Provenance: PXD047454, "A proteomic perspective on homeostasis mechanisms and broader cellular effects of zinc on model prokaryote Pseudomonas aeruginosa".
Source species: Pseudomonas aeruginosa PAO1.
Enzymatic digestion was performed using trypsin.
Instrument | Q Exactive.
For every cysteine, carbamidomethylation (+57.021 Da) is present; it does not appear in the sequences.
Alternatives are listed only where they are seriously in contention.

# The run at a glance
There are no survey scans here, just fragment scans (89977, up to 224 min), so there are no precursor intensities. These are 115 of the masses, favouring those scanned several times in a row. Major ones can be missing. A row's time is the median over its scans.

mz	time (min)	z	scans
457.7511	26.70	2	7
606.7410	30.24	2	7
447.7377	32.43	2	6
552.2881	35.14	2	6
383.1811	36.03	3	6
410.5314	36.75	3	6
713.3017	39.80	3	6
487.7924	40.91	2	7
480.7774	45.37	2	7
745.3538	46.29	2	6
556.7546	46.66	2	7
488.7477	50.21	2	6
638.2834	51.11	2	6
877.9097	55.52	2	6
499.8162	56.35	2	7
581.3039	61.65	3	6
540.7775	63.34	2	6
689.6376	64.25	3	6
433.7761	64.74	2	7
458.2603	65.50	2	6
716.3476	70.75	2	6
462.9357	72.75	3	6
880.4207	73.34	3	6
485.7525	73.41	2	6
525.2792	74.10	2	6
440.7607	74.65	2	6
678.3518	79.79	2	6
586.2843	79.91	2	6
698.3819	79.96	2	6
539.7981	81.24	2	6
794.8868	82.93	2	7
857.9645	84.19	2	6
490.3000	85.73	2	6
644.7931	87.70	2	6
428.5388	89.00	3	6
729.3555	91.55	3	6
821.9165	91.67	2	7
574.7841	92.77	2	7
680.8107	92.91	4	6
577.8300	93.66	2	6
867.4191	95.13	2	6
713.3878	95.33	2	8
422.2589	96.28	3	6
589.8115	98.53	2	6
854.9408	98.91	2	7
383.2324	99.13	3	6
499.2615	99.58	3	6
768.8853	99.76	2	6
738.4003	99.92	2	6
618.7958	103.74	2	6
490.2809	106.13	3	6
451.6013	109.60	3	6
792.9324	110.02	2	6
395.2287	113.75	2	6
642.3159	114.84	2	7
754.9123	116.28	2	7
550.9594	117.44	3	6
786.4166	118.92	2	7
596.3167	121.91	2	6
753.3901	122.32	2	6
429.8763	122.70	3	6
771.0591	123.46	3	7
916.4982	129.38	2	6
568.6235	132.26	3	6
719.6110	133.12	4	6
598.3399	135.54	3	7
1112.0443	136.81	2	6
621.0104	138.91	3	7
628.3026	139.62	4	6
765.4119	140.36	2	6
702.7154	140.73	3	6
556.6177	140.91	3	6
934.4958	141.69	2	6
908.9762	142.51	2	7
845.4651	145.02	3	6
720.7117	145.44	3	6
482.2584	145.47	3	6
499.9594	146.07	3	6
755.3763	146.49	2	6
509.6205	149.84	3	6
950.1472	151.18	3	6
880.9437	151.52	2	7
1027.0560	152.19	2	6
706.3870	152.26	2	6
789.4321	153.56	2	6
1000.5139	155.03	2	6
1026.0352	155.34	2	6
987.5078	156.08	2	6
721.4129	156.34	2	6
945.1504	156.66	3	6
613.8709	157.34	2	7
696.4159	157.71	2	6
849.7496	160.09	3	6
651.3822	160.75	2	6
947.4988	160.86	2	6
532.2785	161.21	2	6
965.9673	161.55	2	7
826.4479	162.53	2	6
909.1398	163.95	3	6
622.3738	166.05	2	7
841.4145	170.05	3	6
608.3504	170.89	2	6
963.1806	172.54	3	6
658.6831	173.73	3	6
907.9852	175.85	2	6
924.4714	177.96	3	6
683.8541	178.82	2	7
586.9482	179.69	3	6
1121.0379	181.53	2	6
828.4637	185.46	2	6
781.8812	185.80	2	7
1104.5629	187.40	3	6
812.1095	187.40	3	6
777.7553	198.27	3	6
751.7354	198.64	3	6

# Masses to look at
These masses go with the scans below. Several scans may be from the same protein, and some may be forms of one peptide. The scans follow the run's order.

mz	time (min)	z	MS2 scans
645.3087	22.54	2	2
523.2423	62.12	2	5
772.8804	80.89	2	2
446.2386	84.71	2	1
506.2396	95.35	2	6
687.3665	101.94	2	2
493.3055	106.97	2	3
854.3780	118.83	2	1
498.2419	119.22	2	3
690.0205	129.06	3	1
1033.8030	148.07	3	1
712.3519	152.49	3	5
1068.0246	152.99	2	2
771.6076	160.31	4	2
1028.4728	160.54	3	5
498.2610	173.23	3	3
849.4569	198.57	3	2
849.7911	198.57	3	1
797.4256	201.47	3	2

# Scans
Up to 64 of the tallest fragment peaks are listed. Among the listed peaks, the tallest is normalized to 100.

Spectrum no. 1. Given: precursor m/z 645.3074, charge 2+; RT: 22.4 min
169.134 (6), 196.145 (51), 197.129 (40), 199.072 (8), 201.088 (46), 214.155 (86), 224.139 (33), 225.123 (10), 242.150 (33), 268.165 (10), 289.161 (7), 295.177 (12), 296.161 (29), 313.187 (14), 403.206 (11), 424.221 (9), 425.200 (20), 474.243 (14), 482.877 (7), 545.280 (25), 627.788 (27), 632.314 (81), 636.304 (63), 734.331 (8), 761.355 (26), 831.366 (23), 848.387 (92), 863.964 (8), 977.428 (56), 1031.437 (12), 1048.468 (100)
Possible sequences:
* QLAESESAANRN (high)
Annotation:
| m/z | ion |
|---|---|
| 1048.47 | y10 |
| 848.39 | y8 |
| 214.16 | a2 |
| 632.31 | y6 |
| 636.30 | prec-18^2 |
| 977.43 | y9 |
| 201.09 | internal AE |
| 224.14 | b2-18 |
| 242.15 | b2 |
| 296.16 | b3-17 |
| 761.36 | y7 |
| 545.28 | y5 |
| 831.37 | y8-17 |
| 425.20 | b4-17 |
| 313.19 | b3 |
| 474.24 | y4 |
| 295.18 | b3-18 |
| 1031.44 | y10-17 |
| 403.21 | y3 |
| 225.12 | b2-17 |
| 424.22 | b4-18 |
| 289.16 | y2 |

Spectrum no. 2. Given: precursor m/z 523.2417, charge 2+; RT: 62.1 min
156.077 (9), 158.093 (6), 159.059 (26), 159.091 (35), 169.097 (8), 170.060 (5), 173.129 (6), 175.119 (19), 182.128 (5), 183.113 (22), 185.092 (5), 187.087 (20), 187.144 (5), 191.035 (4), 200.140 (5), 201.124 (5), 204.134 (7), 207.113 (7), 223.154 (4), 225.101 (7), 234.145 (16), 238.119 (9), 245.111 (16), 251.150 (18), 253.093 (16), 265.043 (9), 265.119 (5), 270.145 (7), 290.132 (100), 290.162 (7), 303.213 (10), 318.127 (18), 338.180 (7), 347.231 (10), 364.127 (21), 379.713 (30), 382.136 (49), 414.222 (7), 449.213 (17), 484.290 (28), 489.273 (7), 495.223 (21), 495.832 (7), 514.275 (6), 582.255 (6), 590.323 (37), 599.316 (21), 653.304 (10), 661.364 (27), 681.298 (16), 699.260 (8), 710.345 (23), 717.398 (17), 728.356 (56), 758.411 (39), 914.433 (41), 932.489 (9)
Possible sequences:
* MWEDHLSK (high)
Annotation:
| m/z | ion |
|---|---|
| 290.13 | a2 |
| 728.36 | y6 |
| 382.14 | internal EDH |
| 914.43 | y7 |
| 159.09 | imm W |
| 484.29 | y4 |
| 710.35 | y6-18 |
| 495.22 | internal EDHL |
| 599.32 | y5 |
| 364.13 | internal EDH-18 |
| 318.13 | b2 |
| 449.21 | y7-17^2 |
| 234.15 | y2 |
| 347.23 | y3 |
| 699.26 | b5 |
| 338.18 | internal HLS |

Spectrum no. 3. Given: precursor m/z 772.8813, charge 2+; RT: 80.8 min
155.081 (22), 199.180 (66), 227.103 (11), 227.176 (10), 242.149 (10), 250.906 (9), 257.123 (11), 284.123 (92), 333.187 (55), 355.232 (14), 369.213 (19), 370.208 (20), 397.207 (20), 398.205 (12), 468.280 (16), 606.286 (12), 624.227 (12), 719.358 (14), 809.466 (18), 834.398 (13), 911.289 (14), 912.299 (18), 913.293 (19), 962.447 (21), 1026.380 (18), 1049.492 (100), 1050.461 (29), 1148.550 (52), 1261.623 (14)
Possible sequences:
* GPEIVSQDISADGTR (high)
Annotation:
| m/z | ion |
|---|---|
| 1049.49 | y10 |
| 284.12 | b3 |
| 333.19 | y3 |
| 1148.55 | y11 |
| 155.08 | b2 |
| 962.45 | y9 |
| 397.21 | b4 |
| 369.21 | a4 |
| 1261.62 | y12 |
| 719.36 | y7 |
| 834.40 | y8 |
| 606.29 | y6 |
| 227.10 | internal PE |

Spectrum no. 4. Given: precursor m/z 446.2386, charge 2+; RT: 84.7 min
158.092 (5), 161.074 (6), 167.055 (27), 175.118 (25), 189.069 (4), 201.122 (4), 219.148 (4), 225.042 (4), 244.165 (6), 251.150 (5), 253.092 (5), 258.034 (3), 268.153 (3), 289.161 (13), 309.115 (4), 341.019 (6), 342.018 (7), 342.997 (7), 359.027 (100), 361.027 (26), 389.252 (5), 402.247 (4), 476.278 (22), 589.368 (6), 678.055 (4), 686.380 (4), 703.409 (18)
Possible sequences:
* GMNLSLTR (high)
Annotation:
| m/z | ion |
|---|---|
| 175.12 | y1 |
| 476.28 | y4 |
| 703.41 | y6 |
| 589.37 | y5 |
| 161.07 | a2 |
| 389.25 | y3 |
| 158.09 | y1-17 |
| 686.38 | y6-17 |
| 189.07 | b2 |

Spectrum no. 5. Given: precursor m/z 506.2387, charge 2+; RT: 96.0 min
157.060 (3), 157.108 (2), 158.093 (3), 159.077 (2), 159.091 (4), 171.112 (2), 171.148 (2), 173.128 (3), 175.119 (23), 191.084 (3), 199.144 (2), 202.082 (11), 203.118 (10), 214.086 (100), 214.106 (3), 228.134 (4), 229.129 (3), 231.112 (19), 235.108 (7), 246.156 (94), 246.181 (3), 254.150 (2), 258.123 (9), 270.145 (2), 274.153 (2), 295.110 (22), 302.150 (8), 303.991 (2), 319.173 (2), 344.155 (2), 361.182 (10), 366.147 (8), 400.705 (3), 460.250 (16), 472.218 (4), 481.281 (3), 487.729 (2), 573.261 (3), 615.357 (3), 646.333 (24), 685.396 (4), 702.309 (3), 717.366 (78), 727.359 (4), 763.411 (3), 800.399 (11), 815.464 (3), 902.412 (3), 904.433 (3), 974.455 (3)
Possible sequences:
* FM[+15.9949]AWVDAR (high)
Annotation:
| m/z | ion |
|---|---|
| 246.16 | y2 |
| 717.37 | y6 |
| 646.33 | y5 |
| 175.12 | y1 |
| 295.11 | b2 |
| 231.11 | b2-64 |
| 460.25 | y4 |
| 800.40 | y7-64 |
| 361.18 | y3 |
| 258.12 | internal AW |
| 366.15 | b3 |
| 302.15 | b3-64 |
| 159.09 | imm W |
| 472.22 | internal AWVD |
| 229.13 | y2-17 |
| 158.09 | y1-17 |
| 344.16 | y3-17 |
| 157.11 | y1-18 |

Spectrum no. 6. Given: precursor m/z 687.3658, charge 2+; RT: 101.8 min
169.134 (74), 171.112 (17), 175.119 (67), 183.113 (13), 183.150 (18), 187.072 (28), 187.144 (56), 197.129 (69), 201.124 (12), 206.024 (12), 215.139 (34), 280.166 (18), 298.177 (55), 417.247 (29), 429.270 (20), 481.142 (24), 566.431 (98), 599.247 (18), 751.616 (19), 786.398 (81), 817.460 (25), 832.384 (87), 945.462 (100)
Possible sequences:
* ITTLIENGDLER (fairly high)
Annotation:
| m/z | ion |
|---|---|
| 945.46 | y8 |
| 832.38 | y7 |
| 197.13 | b2-18 |
| 175.12 | y1 |
| 187.14 | a2 |
| 298.18 | b3-18 |
| 215.14 | b2 |
| 417.25 | y3 |
| 429.27 | b4 |

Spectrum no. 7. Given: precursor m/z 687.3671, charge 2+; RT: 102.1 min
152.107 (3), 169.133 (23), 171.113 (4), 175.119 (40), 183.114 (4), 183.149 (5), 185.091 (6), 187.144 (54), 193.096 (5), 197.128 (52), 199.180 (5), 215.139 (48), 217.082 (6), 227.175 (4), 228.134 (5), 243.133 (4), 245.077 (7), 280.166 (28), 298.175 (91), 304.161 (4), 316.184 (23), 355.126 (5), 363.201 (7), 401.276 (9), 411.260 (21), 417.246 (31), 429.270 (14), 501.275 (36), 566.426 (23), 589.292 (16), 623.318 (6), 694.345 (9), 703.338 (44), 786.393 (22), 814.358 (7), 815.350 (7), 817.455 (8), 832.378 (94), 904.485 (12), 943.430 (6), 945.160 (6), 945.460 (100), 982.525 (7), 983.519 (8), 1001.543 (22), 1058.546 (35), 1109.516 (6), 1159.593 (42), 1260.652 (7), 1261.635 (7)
Same precursor as scan 6 and at about the same time. Shared peaks include that scan's b2, b4, y1, y3, y7 and y8.
Possible sequences:
* ITTLIENGDLER (high)
Annotation:
| m/z | ion |
|---|---|
| 945.46 | y8 |
| 832.38 | y7 |
| 298.18 | b3-18 |
| 187.14 | a2 |
| 197.13 | b2-18 |
| 215.14 | b2 |
| 703.34 | y6 |
| 1159.59 | y10 |
| 175.12 | y1 |
| 1058.55 | y9 |
| 417.25 | y3 |
| 316.18 | b3 |
| 411.26 | b4-18 |
| 589.29 | y5 |
| 429.27 | b4 |
| 401.28 | a4 |
| 815.35 | y7-17 |
| 1260.65 | y11 |
| 199.18 | internal LI-28 |
| 304.16 | y2 |
| 243.13 | internal IE |
| 227.18 | internal LI |

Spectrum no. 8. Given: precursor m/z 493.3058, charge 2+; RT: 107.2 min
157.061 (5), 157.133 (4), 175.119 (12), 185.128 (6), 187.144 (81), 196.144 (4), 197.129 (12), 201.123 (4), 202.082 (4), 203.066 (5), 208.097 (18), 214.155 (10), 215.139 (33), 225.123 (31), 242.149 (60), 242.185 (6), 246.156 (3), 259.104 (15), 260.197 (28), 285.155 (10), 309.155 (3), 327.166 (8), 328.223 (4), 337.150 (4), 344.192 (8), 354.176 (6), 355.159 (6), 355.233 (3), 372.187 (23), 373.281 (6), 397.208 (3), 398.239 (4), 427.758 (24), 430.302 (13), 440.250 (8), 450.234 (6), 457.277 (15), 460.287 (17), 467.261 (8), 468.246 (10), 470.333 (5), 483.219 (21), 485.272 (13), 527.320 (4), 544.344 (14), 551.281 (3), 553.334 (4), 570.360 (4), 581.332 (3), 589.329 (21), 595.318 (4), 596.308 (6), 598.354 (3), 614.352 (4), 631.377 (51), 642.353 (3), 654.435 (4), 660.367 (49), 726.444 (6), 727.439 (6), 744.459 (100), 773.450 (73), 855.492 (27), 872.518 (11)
Possible sequences:
* LQLSNGLLK (high)
Annotation:
| m/z | ion |
|---|---|
| 744.46 | y7 |
| 242.15 | b2 |
| 631.38 | y6 |
| 225.12 | b2-17 |
| 260.20 | y2 |
| 855.49 | y8-17 |
| 427.76 | y8-18^2 |
| 372.19 | internal LSNG |
| 259.10 | internal SNG |
| 544.34 | y5 |
| 430.30 | y4 |
| 872.52 | y8 |
| 214.16 | a2 |
| 285.16 | internal NGL |
| 727.44 | y7-17 |
| 596.31 | b6-17 |
| 242.19 | y2-18 |
| 373.28 | y3 |
| 726.44 | y7-18 |
| 201.12 | internal LS |
| 595.32 | b6-18 |
| 398.24 | internal NGLL |
| 527.32 | y5-17 |
| 202.08 | internal SN |
| 614.35 | y6-17 |
| 355.23 | b3 |
Apparently also in the isolation window: TLLAETLAR, charge 2, m/z 494.30; its peaks: y1 175.12, b2 215.14, y2 246.16, b3 328.22, y4 460.29, y5 589.33, y6 660.37, y7 773.45

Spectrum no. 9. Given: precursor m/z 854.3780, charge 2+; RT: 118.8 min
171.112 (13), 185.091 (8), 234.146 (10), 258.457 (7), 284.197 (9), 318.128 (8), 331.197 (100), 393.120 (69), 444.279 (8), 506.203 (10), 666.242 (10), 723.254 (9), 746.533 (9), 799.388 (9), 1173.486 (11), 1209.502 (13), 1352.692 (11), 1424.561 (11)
Possible sequences: unidentified

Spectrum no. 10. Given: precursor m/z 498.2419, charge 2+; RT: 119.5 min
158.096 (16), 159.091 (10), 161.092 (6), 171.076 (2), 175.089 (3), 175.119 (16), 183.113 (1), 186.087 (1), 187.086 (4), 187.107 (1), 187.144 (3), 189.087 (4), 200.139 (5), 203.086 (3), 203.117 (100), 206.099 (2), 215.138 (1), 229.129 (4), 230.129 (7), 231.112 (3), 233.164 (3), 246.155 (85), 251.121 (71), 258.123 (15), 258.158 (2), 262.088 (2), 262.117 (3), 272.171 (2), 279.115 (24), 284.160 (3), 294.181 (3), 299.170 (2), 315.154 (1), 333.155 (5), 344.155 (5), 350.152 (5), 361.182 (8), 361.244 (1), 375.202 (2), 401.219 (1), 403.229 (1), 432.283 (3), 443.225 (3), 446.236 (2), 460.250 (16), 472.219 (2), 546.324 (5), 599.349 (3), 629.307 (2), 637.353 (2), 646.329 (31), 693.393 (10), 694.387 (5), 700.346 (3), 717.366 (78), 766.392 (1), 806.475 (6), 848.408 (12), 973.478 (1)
Relative to scan 5, the neutral mass is about 15.99 Da lighter. Recurring here: that scan's y1, y2, y3, y4, y5 and y6. Shifted by that mass: that scan's b2 to 279.12, b3 to 350.15.
Possible sequences:
* FMAWVDAR (high)
Annotation:
| m/z | ion |
|---|---|
| 246.16 | y2 |
| 717.37 | y6 |
| 251.12 | a2 |
| 646.33 | y5 |
| 279.12 | b2 |
| 460.25 | y4 |
| 175.12 | y1 |
| 258.12 | internal AW |
| 848.41 | y7 |
| 159.09 | imm W |
| 361.18 | y3 |
| 230.13 | internal AW-28 |
| 344.16 | y3-17 |
| 350.15 | b3 |
| 229.13 | y2-17 |
| 443.23 | y4-17 |
| 175.09 | internal MA-28 |
| 700.35 | y6-17 |
| 203.09 | internal MA |
| 472.22 | internal AWVD |
| 629.31 | y5-17 |
| 315.15 | y5-17^2 |
Apparently also in the isolation window: STLFNALTK, charge 2, m/z 497.78; its peaks: b2 189.09, y3 361.24, y4 432.28, y5 546.32, y6 693.39, y7 806.48

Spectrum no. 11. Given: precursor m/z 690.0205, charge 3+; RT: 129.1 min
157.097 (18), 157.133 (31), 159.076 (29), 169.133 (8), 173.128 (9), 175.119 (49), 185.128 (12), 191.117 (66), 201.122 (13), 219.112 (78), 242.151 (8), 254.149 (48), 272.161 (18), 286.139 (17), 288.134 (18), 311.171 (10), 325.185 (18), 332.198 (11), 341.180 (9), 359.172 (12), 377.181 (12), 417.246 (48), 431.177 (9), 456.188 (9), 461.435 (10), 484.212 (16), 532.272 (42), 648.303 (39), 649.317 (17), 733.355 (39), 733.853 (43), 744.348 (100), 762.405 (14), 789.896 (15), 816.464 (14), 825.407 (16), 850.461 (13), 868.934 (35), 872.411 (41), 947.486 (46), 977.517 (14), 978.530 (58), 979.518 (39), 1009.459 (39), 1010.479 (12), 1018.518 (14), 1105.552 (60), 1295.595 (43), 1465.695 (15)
Possible sequences:
* FAISAIGISAQHQPDDLER (high)
Annotation:
| m/z | ion |
|---|---|
| 744.35 | y6 |
| 219.11 | b2 |
| 191.12 | a2 |
| 175.12 | y1 |
| 254.15 | internal AIS-18 |
| 417.25 | y3 |
| 1295.60 | y11 |
| 733.85 | y13^2 13C |
| 532.27 | y4 |
| 872.41 | y7 |
| 733.36 | y13^2 |
| 648.30 | y11^2 |
| 1009.46 | y8 |
| 868.93 | y16^2 |
| 157.13 | internal AI-28 |
| 159.08 | internal SA |
| 272.16 | internal AIS |
| 825.41 | y15^2 |
| 789.90 | y14^2 |
| 1465.70 | y13 |
| 201.12 | internal IS |
| 185.13 | internal AI |
| 332.20 | b3 |
| 173.13 | internal IS-28 |
| 242.15 | internal AIG |

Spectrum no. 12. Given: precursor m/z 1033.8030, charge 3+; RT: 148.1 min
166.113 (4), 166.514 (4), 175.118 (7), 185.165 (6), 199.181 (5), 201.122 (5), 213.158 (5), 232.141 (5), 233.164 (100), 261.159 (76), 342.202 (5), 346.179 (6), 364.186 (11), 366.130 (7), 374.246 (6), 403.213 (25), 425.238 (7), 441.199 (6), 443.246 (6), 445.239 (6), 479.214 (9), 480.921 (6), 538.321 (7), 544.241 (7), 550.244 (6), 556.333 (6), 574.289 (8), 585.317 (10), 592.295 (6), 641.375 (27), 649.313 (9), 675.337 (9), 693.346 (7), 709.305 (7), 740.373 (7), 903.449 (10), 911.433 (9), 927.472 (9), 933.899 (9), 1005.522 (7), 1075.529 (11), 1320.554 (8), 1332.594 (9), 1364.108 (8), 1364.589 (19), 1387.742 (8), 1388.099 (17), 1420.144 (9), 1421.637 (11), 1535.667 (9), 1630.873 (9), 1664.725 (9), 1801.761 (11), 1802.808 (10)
Possible sequences:
* FILSDSNSSALVHEADNDDSAYVVM[+15.9949]PMR (fairly high)
Annotation:
| m/z | ion |
|---|---|
| 233.16 | a2 |
| 261.16 | b2 |
| 403.21 | y3 |
| 585.32 | y5-64 |
| 649.31 | y5 |
| 1420.14 | y26^2 |
| 911.43 | y7 |
| 1664.73 | y15-64 |
| 1535.67 | y14-64 |
| 1005.52 | y9-64 |
| 175.12 | y1 |
| 550.24 | y4 |
| 374.25 | b3 |
| 346.18 | internal VVM[+15.9949] |

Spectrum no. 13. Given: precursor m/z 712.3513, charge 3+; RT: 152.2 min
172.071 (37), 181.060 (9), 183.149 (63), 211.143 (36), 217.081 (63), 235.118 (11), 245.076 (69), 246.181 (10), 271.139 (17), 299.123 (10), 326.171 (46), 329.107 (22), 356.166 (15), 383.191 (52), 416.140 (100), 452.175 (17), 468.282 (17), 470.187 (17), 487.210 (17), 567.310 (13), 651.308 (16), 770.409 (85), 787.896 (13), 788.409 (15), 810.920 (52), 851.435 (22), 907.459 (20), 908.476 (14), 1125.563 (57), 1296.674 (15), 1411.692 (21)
Possible sequences:
* DENGVPLDGIAFHPYYTVK (fairly high)
Annotation:
| m/z | ion |
|---|---|
| 416.14 | b4 |
| 770.41 | y6 |
| 245.08 | b2 |
| 217.08 | a2 |
| 183.15 | internal PL-28 |
| 1125.56 | y9 |
| 383.19 | internal PLDG |
| 810.92 | y14^2 |
| 326.17 | internal PLD |
| 172.07 | internal NG |
| 211.14 | internal PL |
| 907.46 | y7 |
| 271.14 | internal NGV |
| 567.31 | internal PLDGIA |
| 235.12 | internal HP |
| 246.18 | y2 |

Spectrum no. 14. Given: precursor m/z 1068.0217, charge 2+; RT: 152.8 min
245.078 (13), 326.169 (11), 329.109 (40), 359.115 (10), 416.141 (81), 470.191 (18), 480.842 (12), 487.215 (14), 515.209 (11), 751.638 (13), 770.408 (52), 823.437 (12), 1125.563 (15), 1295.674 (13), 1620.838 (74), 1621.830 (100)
The same neutral mass as scan 13, in a different charge state. Shared peaks include that scan's b2, b4, y6 and y9.
Possible sequences:
* DENGVPLDGIAFHPYYTVK (fairly high)
Annotation:
| m/z | ion |
|---|---|
| 1621.83 | y14 13C |
| 416.14 | b4 |
| 1620.84 | y14 |
| 770.41 | y6 |
| 1125.56 | y9 |
| 487.22 | a5 |
| 1295.67 | y11 |
| 245.08 | b2 |
| 326.17 | internal PLD |
| 515.21 | b5 |
| 359.12 | b3 |

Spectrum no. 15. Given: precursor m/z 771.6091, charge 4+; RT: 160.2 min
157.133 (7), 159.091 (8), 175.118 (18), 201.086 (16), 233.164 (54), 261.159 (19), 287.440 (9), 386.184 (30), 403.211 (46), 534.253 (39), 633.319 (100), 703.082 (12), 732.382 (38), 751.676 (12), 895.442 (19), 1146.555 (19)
Relative to scan 12, the neutral mass is about 15.98 Da lighter. The peaks in common include that scan's b2, y1 and y3. Moved by the same mass: that scan's y4 to 534.25, y5 to 633.32, y7 to 895.44.
Possible sequences:
* FILSDSNSSALVHEADNDDSAYVVMPMR (fairly high)
Annotation:
| m/z | ion |
|---|---|
| 633.32 | y5 |
| 233.16 | a2 |
| 403.21 | y3 |
| 534.25 | y4 |
| 732.38 | y6 |
| 386.18 | y3-17 |
| 895.44 | y7 |
| 261.16 | b2 |
| 175.12 | y1 |
| 201.09 | internal EA |

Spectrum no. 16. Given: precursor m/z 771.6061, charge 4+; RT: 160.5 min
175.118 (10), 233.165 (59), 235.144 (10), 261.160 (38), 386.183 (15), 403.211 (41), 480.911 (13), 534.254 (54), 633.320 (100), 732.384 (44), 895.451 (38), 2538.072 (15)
The same precursor as scan 15 and at about the same time. Recurring here: scan 15's b2, y1, y3, y4, y5, y6 and y7.
Possible sequences:
* FILSDSNSSALVHEADNDDSAYVVMPMR (fairly high)
Annotation:
| m/z | ion |
|---|---|
| 633.32 | y5 |
| 233.17 | a2 |
| 534.25 | y4 |
| 732.38 | y6 |
| 403.21 | y3 |
| 895.45 | y7 |
| 261.16 | b2 |
| 386.18 | y3-17 |
| 175.12 | y1 |

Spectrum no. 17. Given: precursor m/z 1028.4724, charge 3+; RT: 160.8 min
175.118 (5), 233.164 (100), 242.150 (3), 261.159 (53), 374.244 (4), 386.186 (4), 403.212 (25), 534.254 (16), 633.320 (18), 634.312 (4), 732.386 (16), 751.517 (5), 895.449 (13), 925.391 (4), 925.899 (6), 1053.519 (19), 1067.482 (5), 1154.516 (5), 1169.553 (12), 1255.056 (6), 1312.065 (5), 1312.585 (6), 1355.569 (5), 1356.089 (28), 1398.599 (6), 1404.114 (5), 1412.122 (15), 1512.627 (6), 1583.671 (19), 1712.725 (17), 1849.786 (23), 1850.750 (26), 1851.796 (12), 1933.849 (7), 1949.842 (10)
The same neutral mass as scan 16, in a different charge state and at about the same time. Shared peaks include that scan's b2, y1, y3, y4, y5, y6 and y7.
Possible sequences:
* FILSDSNSSALVHEADNDDSAYVVMPMR (high)
Annotation:
| m/z | ion |
|---|---|
| 233.16 | a2 |
| 261.16 | b2 |
| 403.21 | y3 |
| 1849.79 | y16 |
| 1053.52 | y9 |
| 1583.67 | y14 |
| 633.32 | y5 |
| 1712.73 | y15 |
| 534.25 | y4 |
| 732.39 | y6 |
| 1412.12 | y26^2 |
| 895.45 | y7 |
| 1512.63 | y13 |
| 925.90 | y16^2 13C |
| 1312.07 | y24^2 |
| 1355.57 | y25^2 |
| 175.12 | y1 |
| 374.24 | b3 |
| 925.39 | y16^2 |
| 386.19 | y3-17 |

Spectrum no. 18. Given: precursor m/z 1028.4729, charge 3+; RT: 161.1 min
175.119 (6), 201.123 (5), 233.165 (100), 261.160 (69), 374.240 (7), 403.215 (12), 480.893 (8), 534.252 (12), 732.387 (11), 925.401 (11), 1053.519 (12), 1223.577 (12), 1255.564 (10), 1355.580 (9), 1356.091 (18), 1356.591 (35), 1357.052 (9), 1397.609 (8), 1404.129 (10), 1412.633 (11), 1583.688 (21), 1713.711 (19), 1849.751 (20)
Same precursor as scan 17 and at about the same time. Shared peaks include that scan's y3, y4, y6, y9, y14, y16, y16^2 and y25^2.
Possible sequences:
* FILSDSNSSALVHEADNDDSAYVVMPMR (fairly high)
Annotation:
| m/z | ion |
|---|---|
| 233.17 | a2 |
| 261.16 | b2 |
| 1356.59 | y25^2 13C2 |
| 1583.69 | y14 |
| 1849.75 | y16 |
| 1356.09 | y25^2 13C |
| 534.25 | y4 |
| 403.22 | y3 |
| 1053.52 | y9 |
| 732.39 | y6 |
| 925.40 | y16^2 |
| 1355.58 | y25^2 |
| 1397.61 | y12 |
| 374.24 | b3 |
| 175.12 | y1 |
| 201.12 | internal LS |

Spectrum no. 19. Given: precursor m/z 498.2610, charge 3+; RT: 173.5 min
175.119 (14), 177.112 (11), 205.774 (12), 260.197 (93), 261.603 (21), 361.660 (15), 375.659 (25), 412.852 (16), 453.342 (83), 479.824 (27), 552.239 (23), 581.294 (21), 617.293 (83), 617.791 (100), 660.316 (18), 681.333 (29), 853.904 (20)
Possible sequences: unassigned

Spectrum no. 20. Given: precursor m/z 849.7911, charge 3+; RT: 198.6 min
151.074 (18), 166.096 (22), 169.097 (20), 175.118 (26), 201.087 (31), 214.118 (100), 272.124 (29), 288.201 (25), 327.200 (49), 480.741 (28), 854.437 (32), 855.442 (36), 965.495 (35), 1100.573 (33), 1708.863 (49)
Possible sequences:
* VNLLGLTQPQLEQFFESIGEKR with an M+1 precursor (low)
Annotation:
| m/z | ion |
|---|---|
| 214.12 | b2 |
| 327.20 | b3 |
| 965.50 | y8 |
| 854.44 | y14^2 |
| 175.12 | y1 |

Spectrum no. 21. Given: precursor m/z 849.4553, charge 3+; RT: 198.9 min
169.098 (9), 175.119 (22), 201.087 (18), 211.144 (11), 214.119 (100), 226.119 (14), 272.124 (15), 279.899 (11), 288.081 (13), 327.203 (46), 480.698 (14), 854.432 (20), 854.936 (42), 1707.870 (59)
Possible sequences:
* VNLLGLTQPQLEQFFESIGEKR (low)
Annotation:
| m/z | ion |
|---|---|
| 214.12 | b2 |
| 1707.87 | y14 |
| 327.20 | b3 |
| 175.12 | y1 |
| 854.43 | y14^2 |
| 226.12 | internal QP |

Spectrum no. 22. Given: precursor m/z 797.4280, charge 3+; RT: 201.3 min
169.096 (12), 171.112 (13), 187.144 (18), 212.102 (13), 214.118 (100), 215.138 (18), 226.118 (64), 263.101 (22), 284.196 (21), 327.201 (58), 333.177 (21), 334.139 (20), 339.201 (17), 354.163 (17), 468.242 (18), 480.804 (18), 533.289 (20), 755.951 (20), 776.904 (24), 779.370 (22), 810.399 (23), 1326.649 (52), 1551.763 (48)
Possible sequences:
* VNLLGLTQPQLEQFFESIGEK (fairly high)
Annotation:
| m/z | ion |
|---|---|
| 214.12 | b2 |
| 226.12 | internal QP |
| 327.20 | b3 |
| 1326.65 | y11 |
| 1551.76 | y13 |
| 284.20 | internal LLG |
| 333.18 | y3 |
| 533.29 | y5 |
| 215.14 | internal LT |
| 468.24 | internal PQLE |
| 187.14 | internal LT-28 |
| 339.20 | internal PQL |
| 171.11 | internal LG |

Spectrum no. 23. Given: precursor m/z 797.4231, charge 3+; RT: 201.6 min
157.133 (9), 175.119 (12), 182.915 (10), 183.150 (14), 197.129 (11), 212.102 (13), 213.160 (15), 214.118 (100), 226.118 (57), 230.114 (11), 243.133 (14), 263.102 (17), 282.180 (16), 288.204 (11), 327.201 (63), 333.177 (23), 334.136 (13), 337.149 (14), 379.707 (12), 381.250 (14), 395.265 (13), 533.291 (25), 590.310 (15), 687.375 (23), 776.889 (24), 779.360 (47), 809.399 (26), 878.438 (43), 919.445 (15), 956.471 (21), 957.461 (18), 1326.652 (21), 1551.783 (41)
The same precursor as scan 22 and at about the same time. The peaks in common include scan 22's b2, b3, y3, y5 and y11.
Possible sequences:
* VNLLGLTQPQLEQFFESIGEK (fairly high)
Annotation:
| m/z | ion |
|---|---|
| 214.12 | b2 |
| 327.20 | b3 |
| 226.12 | internal QP |
| 809.40 | y7 |
| 533.29 | y5 |
| 333.18 | y3 |
| 1326.65 | y11 |
| 956.47 | y8 |
| 243.13 | internal LE |
| 212.10 | internal TQ-18 |
| 230.11 | internal TQ |

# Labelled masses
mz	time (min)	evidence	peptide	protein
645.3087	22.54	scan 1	QLAESESAANRN	rlmN
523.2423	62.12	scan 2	MWEDHLSK	Cytochrome b (Q9HVY5)
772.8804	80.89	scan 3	GPEIVSQDISADGTR	rlmN
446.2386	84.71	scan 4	GMNLSLTR	ferredoxin--NADP(+) reductase (Q9HVH6)
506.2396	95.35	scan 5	FM[+15.9949]AWVDAR	Cytochrome b (Q9HVY5)
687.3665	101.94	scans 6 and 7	ITTLIENGDLER	ferredoxin--NADP(+) reductase (Q9HVH6)
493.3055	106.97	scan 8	LQLSNGLLK	dnaN
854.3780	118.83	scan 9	unassigned	-
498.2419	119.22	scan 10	FMAWVDAR	Cytochrome b (Q9HVY5)
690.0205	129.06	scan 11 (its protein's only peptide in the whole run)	FAISAIGISAQHQPDDLER	HTH-type transcriptional repressor AllR (Q9I4V8) (rests on one peptide)
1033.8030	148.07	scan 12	FILSDSNSSALVHEADNDDSAYVVM[+15.9949]PMR	dnaN
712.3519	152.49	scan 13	DENGVPLDGIAFHPYYTVK	Cytochrome b (Q9HVY5)
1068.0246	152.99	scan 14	DENGVPLDGIAFHPYYTVK	Cytochrome b (Q9HVY5)
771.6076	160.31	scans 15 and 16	FILSDSNSSALVHEADNDDSAYVVMPMR	dnaN
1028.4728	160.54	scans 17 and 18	FILSDSNSSALVHEADNDDSAYVVMPMR	dnaN
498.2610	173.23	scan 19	unassigned	-
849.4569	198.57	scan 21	VNLLGLTQPQLEQFFESIGEKR (uncertain)	rlmN, if the peptide is right
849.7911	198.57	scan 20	VNLLGLTQPQLEQFFESIGEKR with an M+1 precursor (uncertain)	rlmN, if the peptide is right
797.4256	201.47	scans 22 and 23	VNLLGLTQPQLEQFFESIGEK	rlmN

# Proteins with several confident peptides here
- Scans 1, 3, 22 and 23: 3 peptides of Dual-specificity RNA methyltransferase RlmN (rlmN, Q51385). These scans cover residues 9-29, 70-84 and 368-379 of its 379 residues. Scans 20 and 21 may belong here too.
- Scans 2, 5, 10, 13 and 14: 3 peptides of Cytochrome b (PA4430, Q9HVY5). These scans cover residues 4-11, 17-24 and 225-243 of its 403 residues.
- Scans 4, 6 and 7: 2 peptides of ferredoxin--NADP(+) reductase (PA4615, Q9HVH6). These scans cover residues 196-207 and 240-247 of its 258 residues.
- Scans 8, 12, 15, 16, 17 and 18: 2 peptides of Beta sliding clamp (dnaN, Q9I7C4). These scans cover residues 284-292 and 339-366 of its 367 residues.